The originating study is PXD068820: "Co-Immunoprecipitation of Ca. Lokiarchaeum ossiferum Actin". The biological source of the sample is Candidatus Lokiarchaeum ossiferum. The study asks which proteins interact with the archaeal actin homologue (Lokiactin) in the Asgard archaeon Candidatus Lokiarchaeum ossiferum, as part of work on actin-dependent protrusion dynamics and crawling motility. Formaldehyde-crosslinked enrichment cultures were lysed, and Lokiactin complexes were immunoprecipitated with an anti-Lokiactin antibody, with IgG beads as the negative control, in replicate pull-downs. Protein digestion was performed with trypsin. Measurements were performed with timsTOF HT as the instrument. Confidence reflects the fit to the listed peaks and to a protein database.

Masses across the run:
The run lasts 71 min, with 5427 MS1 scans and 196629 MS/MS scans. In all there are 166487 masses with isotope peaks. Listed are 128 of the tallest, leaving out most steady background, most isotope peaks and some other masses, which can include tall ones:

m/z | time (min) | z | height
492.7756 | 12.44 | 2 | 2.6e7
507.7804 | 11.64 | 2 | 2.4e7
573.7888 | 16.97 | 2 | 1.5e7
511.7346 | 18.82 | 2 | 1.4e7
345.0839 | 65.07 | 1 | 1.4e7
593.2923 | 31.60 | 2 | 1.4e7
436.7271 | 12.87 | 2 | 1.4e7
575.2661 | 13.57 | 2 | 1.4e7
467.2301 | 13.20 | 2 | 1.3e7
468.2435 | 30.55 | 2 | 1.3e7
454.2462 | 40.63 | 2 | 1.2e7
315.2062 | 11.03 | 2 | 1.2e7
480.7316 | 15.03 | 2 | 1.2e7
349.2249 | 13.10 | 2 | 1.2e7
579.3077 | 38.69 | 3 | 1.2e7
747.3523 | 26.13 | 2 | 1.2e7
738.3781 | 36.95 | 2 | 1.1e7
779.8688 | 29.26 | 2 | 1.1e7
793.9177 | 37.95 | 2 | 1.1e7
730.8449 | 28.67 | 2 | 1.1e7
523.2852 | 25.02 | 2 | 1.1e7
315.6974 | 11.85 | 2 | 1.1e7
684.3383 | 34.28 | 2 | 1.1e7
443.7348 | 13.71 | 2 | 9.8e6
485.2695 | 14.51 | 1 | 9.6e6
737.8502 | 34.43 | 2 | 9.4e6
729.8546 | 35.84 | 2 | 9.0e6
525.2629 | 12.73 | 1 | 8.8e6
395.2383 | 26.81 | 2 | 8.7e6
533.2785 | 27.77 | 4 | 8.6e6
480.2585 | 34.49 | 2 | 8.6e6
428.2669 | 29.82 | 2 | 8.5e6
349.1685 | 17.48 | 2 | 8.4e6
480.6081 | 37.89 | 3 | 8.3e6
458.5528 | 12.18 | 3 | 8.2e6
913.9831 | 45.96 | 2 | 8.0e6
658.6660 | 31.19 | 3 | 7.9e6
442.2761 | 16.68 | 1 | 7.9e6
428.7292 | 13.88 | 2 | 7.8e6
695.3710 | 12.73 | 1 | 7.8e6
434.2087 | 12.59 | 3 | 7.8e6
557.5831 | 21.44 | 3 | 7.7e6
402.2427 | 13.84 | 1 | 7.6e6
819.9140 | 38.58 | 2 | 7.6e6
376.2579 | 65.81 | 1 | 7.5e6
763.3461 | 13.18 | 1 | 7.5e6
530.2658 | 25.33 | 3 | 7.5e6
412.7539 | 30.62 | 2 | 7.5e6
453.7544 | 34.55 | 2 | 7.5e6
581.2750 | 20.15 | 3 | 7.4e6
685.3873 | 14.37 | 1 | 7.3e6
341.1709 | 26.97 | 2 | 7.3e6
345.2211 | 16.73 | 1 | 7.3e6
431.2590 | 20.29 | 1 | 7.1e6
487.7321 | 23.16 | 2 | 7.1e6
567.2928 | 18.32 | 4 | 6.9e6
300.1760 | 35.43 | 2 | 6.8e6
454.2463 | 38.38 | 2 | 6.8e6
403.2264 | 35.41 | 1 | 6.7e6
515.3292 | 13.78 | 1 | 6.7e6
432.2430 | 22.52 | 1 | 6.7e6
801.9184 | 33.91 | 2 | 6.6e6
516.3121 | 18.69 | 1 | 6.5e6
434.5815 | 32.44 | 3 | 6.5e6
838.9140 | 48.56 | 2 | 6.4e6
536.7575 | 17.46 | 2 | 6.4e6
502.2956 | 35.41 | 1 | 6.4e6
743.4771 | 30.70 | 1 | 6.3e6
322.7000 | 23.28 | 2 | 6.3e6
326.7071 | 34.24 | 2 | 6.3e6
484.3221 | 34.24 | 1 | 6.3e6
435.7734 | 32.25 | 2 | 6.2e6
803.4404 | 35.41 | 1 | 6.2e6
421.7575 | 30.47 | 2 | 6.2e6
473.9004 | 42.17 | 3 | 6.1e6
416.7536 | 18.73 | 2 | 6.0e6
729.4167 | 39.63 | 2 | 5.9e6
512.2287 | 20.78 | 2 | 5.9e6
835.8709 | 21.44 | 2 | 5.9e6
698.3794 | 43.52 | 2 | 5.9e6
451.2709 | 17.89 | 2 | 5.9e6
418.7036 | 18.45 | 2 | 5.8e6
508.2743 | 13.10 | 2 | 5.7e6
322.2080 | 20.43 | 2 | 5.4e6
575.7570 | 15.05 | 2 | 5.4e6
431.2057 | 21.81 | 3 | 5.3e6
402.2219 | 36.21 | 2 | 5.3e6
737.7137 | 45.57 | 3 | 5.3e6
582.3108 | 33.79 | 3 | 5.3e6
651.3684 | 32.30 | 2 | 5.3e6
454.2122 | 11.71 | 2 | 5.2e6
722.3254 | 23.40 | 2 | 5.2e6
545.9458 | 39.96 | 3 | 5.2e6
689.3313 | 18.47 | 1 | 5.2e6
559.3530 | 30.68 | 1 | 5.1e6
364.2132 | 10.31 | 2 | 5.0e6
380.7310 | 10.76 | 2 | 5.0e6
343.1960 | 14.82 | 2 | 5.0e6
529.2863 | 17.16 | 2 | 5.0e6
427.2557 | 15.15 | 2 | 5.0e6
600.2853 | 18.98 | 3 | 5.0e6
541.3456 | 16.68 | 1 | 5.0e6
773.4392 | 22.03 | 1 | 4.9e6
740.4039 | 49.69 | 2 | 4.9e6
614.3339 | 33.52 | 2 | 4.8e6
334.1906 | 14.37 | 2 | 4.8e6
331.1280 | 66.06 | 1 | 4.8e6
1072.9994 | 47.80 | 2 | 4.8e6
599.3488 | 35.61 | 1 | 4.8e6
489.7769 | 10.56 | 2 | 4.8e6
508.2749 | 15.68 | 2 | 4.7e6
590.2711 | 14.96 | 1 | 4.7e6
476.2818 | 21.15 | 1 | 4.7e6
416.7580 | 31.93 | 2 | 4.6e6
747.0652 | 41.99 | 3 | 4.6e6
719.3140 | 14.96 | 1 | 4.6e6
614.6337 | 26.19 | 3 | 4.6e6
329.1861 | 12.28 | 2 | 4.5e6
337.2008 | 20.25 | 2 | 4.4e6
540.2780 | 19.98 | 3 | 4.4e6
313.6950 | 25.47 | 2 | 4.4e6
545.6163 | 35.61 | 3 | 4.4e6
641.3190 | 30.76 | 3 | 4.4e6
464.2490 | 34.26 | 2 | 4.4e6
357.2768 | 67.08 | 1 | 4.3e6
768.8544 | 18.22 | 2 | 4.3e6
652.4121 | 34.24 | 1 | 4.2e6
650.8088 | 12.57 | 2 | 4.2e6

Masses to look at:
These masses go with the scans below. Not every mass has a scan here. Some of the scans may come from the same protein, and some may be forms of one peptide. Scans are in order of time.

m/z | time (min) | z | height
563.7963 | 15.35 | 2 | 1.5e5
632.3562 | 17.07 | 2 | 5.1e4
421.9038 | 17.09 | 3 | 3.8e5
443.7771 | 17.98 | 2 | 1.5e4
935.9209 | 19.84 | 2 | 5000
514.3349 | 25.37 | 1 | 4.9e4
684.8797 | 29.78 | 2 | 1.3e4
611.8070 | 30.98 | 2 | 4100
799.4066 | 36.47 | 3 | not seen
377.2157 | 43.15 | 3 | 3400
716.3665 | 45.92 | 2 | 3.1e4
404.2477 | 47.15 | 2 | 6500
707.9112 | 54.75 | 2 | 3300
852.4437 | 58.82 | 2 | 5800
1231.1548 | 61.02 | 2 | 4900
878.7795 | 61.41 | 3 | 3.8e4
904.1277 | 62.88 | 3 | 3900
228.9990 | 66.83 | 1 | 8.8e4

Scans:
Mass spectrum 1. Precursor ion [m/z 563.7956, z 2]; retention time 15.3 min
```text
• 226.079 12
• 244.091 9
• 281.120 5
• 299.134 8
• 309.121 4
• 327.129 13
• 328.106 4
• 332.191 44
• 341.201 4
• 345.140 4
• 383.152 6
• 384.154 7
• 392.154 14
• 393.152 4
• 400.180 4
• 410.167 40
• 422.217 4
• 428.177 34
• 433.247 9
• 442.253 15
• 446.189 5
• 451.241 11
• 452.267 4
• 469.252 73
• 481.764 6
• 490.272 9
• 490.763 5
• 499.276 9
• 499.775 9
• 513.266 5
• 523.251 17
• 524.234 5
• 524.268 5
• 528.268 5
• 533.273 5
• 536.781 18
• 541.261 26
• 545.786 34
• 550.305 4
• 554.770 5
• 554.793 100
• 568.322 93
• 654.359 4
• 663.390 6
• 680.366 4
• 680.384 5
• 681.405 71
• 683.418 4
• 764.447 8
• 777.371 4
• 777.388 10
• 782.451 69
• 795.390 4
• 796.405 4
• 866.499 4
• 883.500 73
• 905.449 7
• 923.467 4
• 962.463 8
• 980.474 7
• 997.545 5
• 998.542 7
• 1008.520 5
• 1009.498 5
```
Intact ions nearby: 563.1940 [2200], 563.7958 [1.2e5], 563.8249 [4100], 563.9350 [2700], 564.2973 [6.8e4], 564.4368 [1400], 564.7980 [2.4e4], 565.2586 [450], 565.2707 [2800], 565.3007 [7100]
Peaks accounted for: nothing assigned
Top candidate: unidentified

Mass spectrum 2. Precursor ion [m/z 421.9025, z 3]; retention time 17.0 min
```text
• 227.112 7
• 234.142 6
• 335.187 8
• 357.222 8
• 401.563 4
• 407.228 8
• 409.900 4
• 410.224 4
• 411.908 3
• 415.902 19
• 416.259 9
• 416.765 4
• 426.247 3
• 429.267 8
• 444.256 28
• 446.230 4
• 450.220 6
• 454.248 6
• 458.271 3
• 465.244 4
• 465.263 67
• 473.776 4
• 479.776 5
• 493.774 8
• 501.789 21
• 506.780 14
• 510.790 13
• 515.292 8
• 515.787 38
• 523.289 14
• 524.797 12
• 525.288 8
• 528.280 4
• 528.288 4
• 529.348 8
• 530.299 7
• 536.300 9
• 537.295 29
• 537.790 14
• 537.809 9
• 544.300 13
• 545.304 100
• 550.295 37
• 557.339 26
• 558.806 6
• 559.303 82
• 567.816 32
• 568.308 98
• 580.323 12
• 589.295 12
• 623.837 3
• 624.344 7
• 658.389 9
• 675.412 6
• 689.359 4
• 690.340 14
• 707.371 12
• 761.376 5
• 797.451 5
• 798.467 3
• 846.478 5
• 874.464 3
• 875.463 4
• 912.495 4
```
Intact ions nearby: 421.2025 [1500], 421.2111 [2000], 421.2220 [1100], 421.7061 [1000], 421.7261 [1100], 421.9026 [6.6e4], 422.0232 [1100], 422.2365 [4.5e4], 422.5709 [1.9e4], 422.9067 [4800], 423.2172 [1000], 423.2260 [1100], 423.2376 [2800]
Peaks accounted for:
234.142	y2+ +SK
335.187	y3+ +T
450.220	y4+ +D
707.371	y6+ +TR
454.248	y8++ +SI
510.790	y9++ +I
357.222	b3+ +SRI
444.256	b4+ +S
557.339	b5+ +I
658.389	b6+ +T
465.263	b8++ +RD
515.787	b9++ +T
559.303	b10++ +S
589.295	y5-NH3+
689.359	y6-H2O+
690.340	y6-NH3+
501.789	y9-H2O++
580.323	y10-NH3++
227.112	b2-NH3+
426.247	b4-H2O+
797.451	b7-NH3+
912.495	b8-NH3+
506.780	b9-H2O++
550.295	b10-H2O++
529.348	a5+
415.902	precursor-H2O+++
458.271	int. SITR
Top candidate: SRISITRDTSK (0.99)

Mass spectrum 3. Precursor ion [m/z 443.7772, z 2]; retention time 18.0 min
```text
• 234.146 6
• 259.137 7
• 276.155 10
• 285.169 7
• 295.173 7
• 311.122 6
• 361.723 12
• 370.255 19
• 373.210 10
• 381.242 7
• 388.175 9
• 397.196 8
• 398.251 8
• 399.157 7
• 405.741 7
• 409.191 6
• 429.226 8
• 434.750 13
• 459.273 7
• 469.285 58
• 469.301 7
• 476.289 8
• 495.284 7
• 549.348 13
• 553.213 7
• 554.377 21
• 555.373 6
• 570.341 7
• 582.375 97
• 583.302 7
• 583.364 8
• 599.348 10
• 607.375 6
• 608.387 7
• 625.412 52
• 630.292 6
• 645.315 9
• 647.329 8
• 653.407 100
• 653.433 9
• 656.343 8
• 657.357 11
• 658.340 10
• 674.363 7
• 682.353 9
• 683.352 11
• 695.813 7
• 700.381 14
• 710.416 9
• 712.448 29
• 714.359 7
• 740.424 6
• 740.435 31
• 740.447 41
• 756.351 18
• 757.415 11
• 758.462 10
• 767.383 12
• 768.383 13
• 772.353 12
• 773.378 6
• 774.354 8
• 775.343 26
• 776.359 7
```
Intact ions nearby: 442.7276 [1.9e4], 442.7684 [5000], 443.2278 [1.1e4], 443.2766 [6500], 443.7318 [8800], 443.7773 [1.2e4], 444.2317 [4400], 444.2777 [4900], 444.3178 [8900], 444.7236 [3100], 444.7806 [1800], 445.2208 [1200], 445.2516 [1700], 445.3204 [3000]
Peaks accounted for:
234.146	y2+ +SK
285.169	b2+ +RQ
398.251	b3+ +L
469.285	b4+ +A
582.375	b5+ +L
653.407	b6+ +A
740.447	b7+ +S
712.448	y7-H2O+
361.723	b7-H2O++
370.255	a3+
554.377	a5+
Top candidate: RQLALASK (0.95)
Source protein: Uncharacterized protein (NEF87_001880, A0ABY6HQ04)

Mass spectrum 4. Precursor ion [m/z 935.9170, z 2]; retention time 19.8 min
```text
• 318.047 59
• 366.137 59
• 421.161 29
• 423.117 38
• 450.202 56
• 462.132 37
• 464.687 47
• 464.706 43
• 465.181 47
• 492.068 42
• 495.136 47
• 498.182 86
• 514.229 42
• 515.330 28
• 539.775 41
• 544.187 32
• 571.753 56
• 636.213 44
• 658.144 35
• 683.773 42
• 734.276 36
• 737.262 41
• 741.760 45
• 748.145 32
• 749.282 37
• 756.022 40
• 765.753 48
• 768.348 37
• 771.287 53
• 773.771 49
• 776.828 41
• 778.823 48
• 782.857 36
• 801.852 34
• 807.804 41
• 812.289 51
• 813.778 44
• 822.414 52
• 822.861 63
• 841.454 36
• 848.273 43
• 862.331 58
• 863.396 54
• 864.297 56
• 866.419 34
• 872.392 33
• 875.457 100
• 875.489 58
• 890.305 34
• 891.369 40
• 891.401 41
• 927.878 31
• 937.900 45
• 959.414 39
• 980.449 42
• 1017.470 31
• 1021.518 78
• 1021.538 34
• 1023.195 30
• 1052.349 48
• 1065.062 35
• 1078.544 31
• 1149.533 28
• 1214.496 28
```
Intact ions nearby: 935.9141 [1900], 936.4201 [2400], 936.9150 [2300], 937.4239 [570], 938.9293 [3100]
Peaks accounted for: nothing assigned
Top candidate: unidentified

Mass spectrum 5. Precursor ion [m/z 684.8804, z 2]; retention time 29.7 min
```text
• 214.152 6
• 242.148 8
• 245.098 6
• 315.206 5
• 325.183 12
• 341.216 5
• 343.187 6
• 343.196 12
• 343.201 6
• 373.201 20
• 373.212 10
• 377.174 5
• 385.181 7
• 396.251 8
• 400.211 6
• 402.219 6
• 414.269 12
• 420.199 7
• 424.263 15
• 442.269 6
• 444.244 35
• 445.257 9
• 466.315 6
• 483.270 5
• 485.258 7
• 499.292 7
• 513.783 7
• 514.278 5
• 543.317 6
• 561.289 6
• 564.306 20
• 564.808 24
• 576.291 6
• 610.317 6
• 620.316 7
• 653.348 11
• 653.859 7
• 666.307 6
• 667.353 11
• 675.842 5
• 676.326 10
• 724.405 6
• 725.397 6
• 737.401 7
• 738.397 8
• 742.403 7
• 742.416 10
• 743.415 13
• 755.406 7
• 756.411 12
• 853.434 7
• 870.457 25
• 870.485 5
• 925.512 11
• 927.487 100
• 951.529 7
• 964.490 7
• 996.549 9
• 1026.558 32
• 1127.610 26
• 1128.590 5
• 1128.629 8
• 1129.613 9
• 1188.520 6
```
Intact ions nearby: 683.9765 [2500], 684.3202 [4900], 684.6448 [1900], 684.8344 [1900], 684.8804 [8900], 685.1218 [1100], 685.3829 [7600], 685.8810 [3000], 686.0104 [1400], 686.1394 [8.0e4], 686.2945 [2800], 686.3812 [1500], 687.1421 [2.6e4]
Peaks accounted for:
373.212	y3+ +PEK
444.244	y4+ +A
543.317	y5+ +V
742.403	y7+ +QA
870.457	y8+ +Q
927.487	y9+ +G
1026.558	y10+ +V
513.783	y10++
1127.610	y11+ +T
564.306	y11++
242.148	b3+ +AGI
343.196	b4+ +T
442.269	b5+ +V
499.292	b6+ +G
755.406	b8+ +QQ
925.512	b10+ +AV
996.549	b11+ +A
724.405	y7-H2O+
725.397	y7-NH3+
853.434	y8-NH3+
325.183	b4-H2O+
424.263	b5-H2O+
610.317	b7-NH3+
737.401	b8-H2O+
214.152	a3+
414.269	a5+
385.181	int. GQQA
564.808	y11++ M+1
Top candidate: AGITVGQQAVAPEK (0.99)
Source protein: Uncharacterized protein (NEF87_001880, A0ABY6HQ04)

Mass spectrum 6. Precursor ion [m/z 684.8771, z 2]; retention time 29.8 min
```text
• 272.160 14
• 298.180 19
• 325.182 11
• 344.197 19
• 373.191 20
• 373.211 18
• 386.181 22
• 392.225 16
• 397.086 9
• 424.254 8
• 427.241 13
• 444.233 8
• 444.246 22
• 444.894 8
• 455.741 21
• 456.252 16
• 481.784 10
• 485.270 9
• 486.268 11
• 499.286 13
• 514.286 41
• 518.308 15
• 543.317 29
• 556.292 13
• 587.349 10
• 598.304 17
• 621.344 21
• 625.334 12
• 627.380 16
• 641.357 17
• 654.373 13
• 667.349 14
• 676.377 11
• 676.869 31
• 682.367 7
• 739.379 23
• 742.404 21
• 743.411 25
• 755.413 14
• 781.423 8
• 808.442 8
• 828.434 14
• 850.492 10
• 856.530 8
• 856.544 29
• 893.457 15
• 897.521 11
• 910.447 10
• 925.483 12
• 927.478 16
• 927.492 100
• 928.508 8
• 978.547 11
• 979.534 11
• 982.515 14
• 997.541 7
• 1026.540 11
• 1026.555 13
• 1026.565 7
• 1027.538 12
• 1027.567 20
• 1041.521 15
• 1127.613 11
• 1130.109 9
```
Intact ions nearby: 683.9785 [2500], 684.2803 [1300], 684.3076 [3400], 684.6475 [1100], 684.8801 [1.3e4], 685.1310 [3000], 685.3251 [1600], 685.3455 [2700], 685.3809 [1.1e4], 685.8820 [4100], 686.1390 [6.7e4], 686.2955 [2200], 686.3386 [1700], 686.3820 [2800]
Same precursor as scan 5 and at about the same time. Shared peaks include that scan's b8+, y3+, y4+, y5+, y7+, y9+, y10+ and y11+.
Peaks accounted for:
373.211	y3+ +PEK
444.246	y4+ +A
543.317	y5+ +V
742.404	y7+ +QA
927.492	y9+ +GQ
1026.555	y10+ +V
1127.613	y11+ +T
499.286	b6+
755.413	b8+ +QQ
910.447	y9-NH3+
455.741	y9-NH3++
325.182	b4-H2O+
424.254	b5-H2O+
808.442	b9-H2O+
978.547	b11-H2O+
979.534	b11-NH3+
676.377	precursor-NH3++
272.160	int. GIT
Top candidate: AGITVGQQAVAPEK (0.99)
Source protein: Uncharacterized protein (NEF87_001880, A0ABY6HQ04)

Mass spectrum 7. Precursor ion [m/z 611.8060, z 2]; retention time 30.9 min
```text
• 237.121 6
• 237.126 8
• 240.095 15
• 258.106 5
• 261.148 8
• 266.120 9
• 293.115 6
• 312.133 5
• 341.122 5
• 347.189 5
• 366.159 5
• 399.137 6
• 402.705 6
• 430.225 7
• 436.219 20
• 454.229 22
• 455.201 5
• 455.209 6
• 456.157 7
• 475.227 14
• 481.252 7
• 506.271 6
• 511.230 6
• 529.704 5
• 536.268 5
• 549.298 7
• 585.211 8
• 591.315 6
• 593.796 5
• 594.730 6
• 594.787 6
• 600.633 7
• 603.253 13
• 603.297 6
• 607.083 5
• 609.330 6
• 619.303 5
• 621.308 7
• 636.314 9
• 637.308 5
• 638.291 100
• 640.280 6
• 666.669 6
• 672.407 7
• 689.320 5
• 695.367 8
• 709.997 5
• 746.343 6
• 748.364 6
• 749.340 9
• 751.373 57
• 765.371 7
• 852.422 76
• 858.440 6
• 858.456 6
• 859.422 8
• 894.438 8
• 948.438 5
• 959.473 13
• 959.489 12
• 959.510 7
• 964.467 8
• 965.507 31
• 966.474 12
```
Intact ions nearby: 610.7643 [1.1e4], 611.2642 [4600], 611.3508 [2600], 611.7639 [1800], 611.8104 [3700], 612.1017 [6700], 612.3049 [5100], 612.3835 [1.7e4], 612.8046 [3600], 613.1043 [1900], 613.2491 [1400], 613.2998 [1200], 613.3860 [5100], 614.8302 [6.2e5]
Peaks accounted for:
475.227	y4+
638.291	y5+ +Y
751.373	y6+ +I
852.422	y7+ +T
965.507	y8+ +L
258.106	b2+ +EQ
240.095	b2-H2O+
454.229	b4-H2O+
455.209	b4-NH3+
859.422	b7-H2O+
603.297	precursor-NH3++
293.115	int. YE
Top candidate: EQLTIYEGNR (0.99)
Source protein: Transcription regulator TrmB N-terminal domain-containing protein (NEF87_003778, A0ABY6HVX3)

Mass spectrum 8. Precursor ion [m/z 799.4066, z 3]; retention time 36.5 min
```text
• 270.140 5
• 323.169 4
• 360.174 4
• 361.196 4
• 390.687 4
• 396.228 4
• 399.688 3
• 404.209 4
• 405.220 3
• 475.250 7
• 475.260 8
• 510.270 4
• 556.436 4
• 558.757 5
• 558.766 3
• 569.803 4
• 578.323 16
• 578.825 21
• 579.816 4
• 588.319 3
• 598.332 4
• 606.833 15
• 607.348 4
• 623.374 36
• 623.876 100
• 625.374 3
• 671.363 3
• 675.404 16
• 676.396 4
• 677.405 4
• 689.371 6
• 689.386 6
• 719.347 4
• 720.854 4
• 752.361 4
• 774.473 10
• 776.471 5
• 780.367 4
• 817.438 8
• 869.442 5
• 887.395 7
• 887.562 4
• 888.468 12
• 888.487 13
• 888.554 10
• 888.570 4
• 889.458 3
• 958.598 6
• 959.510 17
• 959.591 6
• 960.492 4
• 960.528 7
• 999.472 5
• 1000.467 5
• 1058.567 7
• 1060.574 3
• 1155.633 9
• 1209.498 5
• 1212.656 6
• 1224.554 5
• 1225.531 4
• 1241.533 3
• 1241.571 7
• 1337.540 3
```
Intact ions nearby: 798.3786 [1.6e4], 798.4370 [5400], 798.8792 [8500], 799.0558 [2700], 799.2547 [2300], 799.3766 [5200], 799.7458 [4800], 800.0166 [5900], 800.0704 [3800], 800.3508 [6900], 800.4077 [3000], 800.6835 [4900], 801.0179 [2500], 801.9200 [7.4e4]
Peaks accounted for:
404.209	y3+ +QEK
475.250	y4+ +A
689.386	y6+ +TI
817.438	y7+ +Q
888.487	y8+ +A
959.510	y9+ +A
1058.567	y10+ +V
1155.633	y11+ +P
578.323	y11++
1212.656	y12+ +G
606.833	y12++
999.472	b10+
1241.571	b14+
671.363	y6-H2O+
569.803	y11-NH3++
780.367	b8-NH3+
1224.554	b14-NH3+
578.825	y11++ M+1
1000.467	b10+ M+1
Top candidate: IVQNGGNNAMGGAGPVAAQTIAQEK (0.90)
Source protein: Dinitrogenase iron-molybdenum cofactor biosynthesis domain-containing protein (NEF87_001800, A0ABY6HQ28)

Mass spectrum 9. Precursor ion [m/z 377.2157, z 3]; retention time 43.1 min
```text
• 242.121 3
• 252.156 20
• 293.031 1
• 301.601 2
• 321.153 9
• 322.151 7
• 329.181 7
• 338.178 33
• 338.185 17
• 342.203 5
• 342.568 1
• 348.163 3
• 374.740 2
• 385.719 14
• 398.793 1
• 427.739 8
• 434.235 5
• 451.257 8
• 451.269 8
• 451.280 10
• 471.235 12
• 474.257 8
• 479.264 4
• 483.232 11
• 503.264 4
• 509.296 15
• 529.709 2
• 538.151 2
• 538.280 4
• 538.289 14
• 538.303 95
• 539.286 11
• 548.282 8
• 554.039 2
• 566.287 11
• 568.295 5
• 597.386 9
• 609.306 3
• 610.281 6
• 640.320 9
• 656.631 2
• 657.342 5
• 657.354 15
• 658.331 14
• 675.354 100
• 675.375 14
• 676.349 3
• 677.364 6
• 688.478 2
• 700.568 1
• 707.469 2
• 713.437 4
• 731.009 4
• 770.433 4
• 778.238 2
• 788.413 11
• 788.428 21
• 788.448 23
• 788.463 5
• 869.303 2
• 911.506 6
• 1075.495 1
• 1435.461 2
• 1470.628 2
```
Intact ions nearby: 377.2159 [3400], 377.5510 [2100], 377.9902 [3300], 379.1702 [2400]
Peaks accounted for:
338.185	y2+ +YR
451.269	y3+ +I
538.303	y4+ +S
788.448	y6+ +IH
342.203	b3+ +LDI
657.354	y5-H2O+
658.331	y5-NH3+
329.181	y5-H2O++
770.433	y6-H2O+
385.719	y6-H2O++
479.264	int. DIIH
Top candidate: LDIIHSIYR (0.99)
Source protein: Uncharacterized protein (NEF87_001880, A0ABY6HQ04)

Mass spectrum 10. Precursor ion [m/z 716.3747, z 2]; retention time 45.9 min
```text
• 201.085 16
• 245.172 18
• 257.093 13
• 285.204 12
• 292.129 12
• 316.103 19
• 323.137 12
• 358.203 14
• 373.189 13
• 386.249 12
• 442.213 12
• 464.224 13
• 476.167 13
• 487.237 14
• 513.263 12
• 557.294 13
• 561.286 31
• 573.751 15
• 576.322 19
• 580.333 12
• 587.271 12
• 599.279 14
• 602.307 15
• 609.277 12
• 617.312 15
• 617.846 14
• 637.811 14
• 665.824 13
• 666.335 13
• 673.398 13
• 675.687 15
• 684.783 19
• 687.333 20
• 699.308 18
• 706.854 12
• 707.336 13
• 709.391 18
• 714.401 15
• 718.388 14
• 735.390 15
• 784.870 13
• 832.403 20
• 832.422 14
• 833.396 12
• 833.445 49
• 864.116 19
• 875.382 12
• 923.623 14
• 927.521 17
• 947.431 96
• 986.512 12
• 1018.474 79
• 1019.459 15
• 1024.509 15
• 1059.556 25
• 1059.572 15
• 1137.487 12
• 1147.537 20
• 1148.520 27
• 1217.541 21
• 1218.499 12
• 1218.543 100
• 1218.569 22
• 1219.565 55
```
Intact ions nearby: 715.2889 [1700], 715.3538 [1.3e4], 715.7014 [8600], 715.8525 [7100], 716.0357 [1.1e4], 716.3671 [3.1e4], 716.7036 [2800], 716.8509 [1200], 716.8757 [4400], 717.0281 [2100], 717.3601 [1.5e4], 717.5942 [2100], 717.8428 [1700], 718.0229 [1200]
Peaks accounted for:
1059.572	y9+
373.189	b3+ +IC[Carbamidomethyl]V
487.237	b4+ +N
927.521	y8-H2O+
Top candidate: IC[Carbamidomethyl]VNLLSEENIK (0.60)
Source protein: Calcium-gated potassium channel MthK (NEF87_003499, A0ABY6HUL4), if the peptide is right

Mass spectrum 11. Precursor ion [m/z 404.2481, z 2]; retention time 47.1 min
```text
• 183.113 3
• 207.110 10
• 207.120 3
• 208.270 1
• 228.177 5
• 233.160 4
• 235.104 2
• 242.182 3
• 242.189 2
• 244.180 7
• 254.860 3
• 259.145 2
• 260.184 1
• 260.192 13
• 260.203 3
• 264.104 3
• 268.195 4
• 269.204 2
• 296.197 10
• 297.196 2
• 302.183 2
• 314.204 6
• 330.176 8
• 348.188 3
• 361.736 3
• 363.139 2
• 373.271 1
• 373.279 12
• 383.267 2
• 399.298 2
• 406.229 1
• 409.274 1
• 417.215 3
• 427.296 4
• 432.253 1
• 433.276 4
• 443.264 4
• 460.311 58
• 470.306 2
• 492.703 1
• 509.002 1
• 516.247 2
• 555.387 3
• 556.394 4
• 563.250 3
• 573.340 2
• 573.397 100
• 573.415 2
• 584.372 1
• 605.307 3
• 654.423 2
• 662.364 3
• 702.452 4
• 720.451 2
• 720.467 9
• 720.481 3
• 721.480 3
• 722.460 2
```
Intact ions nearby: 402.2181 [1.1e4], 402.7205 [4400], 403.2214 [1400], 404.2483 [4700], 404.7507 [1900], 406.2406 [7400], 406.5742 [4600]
Peaks accounted for:
260.192	y2+ +LK
373.279	y3+ +I
460.311	y4+ +S
573.397	y5+ +I
720.467	y6+ +F
235.104	b2+ +SF
348.188	b3+ +I
242.182	y2-H2O+
555.387	y5-H2O+
702.452	y6-H2O+
330.176	b3-H2O+
417.215	b4-H2O+
207.110	a2+
296.197	int. ISI-H2O
314.204	int. ISI
Top candidate: SFISILK (0.98)
Source protein: Transcription regulator TrmB N-terminal domain-containing protein (NEF87_003778, A0ABY6HVX3)

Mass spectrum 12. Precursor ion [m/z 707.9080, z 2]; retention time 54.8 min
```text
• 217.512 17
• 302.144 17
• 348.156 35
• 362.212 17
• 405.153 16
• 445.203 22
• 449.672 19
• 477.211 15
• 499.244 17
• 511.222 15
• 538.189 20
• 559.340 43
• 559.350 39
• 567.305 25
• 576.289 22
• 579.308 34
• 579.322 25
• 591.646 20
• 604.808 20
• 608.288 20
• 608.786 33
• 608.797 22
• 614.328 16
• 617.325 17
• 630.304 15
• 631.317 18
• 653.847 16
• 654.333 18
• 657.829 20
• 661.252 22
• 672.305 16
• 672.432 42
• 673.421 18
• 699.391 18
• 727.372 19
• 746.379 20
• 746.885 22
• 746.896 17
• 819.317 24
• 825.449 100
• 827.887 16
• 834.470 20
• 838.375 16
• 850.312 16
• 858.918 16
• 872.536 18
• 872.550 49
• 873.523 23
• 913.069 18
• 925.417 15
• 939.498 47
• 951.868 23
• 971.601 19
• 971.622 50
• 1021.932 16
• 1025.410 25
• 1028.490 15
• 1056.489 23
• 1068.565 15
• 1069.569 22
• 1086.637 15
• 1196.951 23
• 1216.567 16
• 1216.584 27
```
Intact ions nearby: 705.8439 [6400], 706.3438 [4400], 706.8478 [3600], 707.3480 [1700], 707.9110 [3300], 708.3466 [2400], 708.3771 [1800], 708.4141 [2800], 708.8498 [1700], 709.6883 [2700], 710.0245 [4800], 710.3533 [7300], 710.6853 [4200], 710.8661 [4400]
Peaks accounted for:
559.350	y5+
672.432	y6+ +I
872.550	y8+ +SI
971.622	y9+ +V
1086.637	y10+ +D
630.304	b7+
699.391	precursor-NH3++
Top candidate: SGALDVSIIPTLTK (0.90)
Source protein: Pyridinium-3,5-bisthiocarboxylic acid mononucleotide nickel insertion protein (NEF87_003659, A0ABY6HXU3)

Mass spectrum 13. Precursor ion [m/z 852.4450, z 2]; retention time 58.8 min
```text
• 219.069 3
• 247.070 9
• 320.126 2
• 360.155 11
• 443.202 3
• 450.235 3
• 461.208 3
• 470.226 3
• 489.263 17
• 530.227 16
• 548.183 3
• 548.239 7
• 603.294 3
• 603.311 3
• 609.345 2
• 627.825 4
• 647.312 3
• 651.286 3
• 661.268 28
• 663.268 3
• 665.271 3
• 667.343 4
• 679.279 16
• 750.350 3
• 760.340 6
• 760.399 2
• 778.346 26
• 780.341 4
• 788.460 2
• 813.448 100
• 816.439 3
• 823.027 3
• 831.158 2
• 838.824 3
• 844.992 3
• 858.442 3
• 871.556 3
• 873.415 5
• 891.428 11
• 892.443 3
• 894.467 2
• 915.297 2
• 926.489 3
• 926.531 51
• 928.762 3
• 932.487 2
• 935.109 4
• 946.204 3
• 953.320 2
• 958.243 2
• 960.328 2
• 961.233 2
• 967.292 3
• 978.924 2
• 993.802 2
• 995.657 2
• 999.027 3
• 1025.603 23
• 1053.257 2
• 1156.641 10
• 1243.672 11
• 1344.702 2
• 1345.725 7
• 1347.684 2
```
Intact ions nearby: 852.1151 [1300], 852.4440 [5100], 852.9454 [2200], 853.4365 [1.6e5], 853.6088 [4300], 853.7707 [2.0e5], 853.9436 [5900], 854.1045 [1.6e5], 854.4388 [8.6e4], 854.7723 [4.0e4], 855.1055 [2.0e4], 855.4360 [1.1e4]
Peaks accounted for:
489.263	y5+
603.311	y6+ +N
813.448	y8+ +PL
926.531	y9+ +L
1025.603	y10+ +V
1156.641	y11+ +M
1243.672	y12+ +S
1344.702	y13+ +T
247.070	b2+ +DM
360.155	b3+ +I
461.208	b4+ +T
548.239	b5+ +S
679.279	b6+ +M
778.346	b7+ +V
891.428	b8+ +L
443.202	b4-H2O+
530.227	b5-H2O+
661.268	b6-H2O+
760.340	b7-H2O+
873.415	b8-H2O+
651.286	a6+
750.350	a7+
320.126	int. TSM
Top candidate: DMITSMVLPLNPSSAK (0.99)
Source protein: Uncharacterized protein (NEF87_001880, A0ABY6HQ04)

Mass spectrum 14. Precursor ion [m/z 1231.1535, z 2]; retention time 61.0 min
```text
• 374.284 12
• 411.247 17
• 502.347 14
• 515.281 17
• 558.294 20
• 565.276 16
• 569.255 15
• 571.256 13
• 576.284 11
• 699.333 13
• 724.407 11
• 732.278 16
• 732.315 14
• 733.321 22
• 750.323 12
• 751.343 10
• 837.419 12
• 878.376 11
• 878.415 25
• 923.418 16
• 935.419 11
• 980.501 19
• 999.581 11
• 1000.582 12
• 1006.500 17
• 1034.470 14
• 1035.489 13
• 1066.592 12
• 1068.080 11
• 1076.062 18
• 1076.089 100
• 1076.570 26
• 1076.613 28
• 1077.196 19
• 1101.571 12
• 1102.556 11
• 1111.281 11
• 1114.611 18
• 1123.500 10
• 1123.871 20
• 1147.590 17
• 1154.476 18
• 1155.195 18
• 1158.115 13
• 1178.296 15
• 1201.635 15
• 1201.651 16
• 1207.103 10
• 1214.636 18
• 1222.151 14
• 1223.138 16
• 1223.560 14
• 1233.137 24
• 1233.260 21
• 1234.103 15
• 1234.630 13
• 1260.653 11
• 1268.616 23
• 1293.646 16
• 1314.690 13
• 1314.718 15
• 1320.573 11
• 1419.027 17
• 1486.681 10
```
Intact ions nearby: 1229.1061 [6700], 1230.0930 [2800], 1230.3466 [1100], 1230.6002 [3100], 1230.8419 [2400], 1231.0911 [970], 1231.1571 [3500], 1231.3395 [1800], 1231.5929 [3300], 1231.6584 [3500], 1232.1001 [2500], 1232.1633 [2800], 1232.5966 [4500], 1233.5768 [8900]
Peaks accounted for:
999.581	y9+
1114.611	y10+ +D
1201.635	y11+ +S
1314.718	y12+ +I
1076.089	y20++
878.415	b7+
935.419	b8+ +G
1147.590	b10+ +VL
1260.653	b11+ +I
733.321	b6-NH3+
1222.151	precursor-H2O++
1000.582	y9+ M+1
Top candidate: FYPNVEQGVLISDDNVGIQLIK (0.90)
Source protein: Transcription regulator TrmB N-terminal domain-containing protein (NEF87_003778, A0ABY6HVX3)

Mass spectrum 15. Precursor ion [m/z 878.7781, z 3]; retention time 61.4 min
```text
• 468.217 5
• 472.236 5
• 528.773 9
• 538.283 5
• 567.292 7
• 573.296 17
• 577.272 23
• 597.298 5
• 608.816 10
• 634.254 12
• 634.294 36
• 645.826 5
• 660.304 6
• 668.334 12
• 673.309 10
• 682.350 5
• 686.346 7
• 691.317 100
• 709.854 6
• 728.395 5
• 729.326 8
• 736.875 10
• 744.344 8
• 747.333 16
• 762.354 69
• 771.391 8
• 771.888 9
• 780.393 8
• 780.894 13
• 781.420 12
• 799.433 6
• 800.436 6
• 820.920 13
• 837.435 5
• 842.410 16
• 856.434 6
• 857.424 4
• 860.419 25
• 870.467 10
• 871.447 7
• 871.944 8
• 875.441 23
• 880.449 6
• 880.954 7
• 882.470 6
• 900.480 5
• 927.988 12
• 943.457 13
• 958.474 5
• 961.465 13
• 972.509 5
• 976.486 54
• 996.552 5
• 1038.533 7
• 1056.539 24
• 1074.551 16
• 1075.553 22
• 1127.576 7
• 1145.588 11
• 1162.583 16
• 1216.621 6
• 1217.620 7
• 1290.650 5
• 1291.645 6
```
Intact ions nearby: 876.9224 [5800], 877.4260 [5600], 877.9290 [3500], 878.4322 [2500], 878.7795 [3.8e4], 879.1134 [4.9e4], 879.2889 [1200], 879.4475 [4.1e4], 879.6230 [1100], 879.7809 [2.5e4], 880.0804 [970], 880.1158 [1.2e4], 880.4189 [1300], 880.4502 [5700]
Peaks accounted for:
686.346	y5+
799.433	y6+ +L
900.480	y7+ +T
882.470	y7-H2O+
1074.551	b9-NH3+
800.436	y6+ M+1
Top candidate: EC[Carbamidomethyl]KM[Oxidation]IKSVVVTNSELTLHYNPR (0.30)

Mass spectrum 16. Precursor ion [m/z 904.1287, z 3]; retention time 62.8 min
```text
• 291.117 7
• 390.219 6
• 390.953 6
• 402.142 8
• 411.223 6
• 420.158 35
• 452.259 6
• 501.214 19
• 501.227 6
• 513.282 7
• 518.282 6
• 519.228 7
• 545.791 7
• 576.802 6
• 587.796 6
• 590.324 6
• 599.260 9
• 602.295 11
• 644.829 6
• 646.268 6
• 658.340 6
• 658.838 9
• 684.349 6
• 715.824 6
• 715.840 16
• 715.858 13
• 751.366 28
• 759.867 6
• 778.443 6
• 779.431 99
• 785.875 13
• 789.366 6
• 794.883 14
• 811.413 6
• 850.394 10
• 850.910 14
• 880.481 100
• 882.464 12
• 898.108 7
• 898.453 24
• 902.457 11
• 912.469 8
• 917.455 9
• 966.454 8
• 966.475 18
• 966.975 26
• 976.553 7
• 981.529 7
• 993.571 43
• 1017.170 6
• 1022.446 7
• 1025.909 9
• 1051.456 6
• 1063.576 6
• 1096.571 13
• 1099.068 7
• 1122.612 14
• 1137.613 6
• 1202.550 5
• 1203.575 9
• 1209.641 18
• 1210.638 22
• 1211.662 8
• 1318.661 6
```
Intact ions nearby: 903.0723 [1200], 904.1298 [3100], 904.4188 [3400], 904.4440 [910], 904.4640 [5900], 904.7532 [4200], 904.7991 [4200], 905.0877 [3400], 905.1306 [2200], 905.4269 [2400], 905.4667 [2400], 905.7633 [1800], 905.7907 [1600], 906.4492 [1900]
Peaks accounted for:
1096.571	y11+
1209.641	y12+ +L
587.796	b12++
715.840	b15++ +AAN
751.366	b16++ +A
1203.575	b25++
898.108	precursor-H2O+++
898.453	precursor-NH3+++
1210.638	y12+ M+1
Top candidate: AKCVIGGNYGPNAANALSQAGIATYGTK (0.55)
Source protein: Dinitrogenase iron-molybdenum cofactor biosynthesis domain-containing protein (NEF87_001800, A0ABY6HQ28), if the peptide is right

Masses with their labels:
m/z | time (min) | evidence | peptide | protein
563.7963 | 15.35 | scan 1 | unassigned | -
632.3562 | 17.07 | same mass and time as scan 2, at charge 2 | SRISITRDTSK | -
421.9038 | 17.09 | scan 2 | SRISITRDTSK | -
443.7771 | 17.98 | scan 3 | RQLALASK | Uncharacterized protein (A0ABY6HQ04)
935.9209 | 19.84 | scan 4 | unassigned | -
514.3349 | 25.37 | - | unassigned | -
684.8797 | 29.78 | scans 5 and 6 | AGITVGQQAVAPEK | Uncharacterized protein (A0ABY6HQ04)
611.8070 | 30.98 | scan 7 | EQLTIYEGNR | Transcription regulator TrmB N-terminal domain-containing protein (A0ABY6HVX3)
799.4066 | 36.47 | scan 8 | IVQNGGNNAMGGAGPVAAQTIAQEK | Dinitrogenase iron-molybdenum cofactor biosynthesis domain-containing protein (A0ABY6HQ28)
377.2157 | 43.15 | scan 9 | LDIIHSIYR | Uncharacterized protein (A0ABY6HQ04)
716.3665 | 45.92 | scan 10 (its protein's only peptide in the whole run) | IC[Carbamidomethyl]VNLLSEENIK (uncertain) | Calcium-gated potassium channel MthK (A0ABY6HUL4), if the peptide is right (rests on one peptide)
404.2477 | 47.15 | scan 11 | SFISILK | Transcription regulator TrmB N-terminal domain-containing protein (A0ABY6HVX3)
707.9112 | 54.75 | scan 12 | SGALDVSIIPTLTK | Pyridinium-3,5-bisthiocarboxylic acid mononucleotide nickel insertion protein (A0ABY6HXU3)
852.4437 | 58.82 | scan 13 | DMITSMVLPLNPSSAK | Uncharacterized protein (A0ABY6HQ04)
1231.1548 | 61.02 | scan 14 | FYPNVEQGVLISDDNVGIQLIK | Transcription regulator TrmB N-terminal domain-containing protein (A0ABY6HVX3)
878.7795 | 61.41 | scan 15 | EC[Carbamidomethyl]KM[Oxidation]IKSVVVTNSELTLHYNPR (only a guess) | -
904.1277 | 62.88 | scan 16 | AKCVIGGNYGPNAANALSQAGIATYGTK (uncertain) | Dinitrogenase iron-molybdenum cofactor biosynthesis domain-containing protein (A0ABY6HQ28), if the peptide is right
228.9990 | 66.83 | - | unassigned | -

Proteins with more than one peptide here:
- Scans 3, 5, 6, 9 and 13: 4 peptides of Uncharacterized protein (NEF87_001880, A0ABY6HQ04). These scans cover residues 16-24, 39-54, 131-138 and 194-207 of its 276 residues.
- Scans 7, 11 and 14: 3 peptides of Transcription regulator TrmB N-terminal domain-containing protein (NEF87_003778, A0ABY6HVX3). These scans cover residues 122-131, 188-194 and 201-222 of its 262 residues.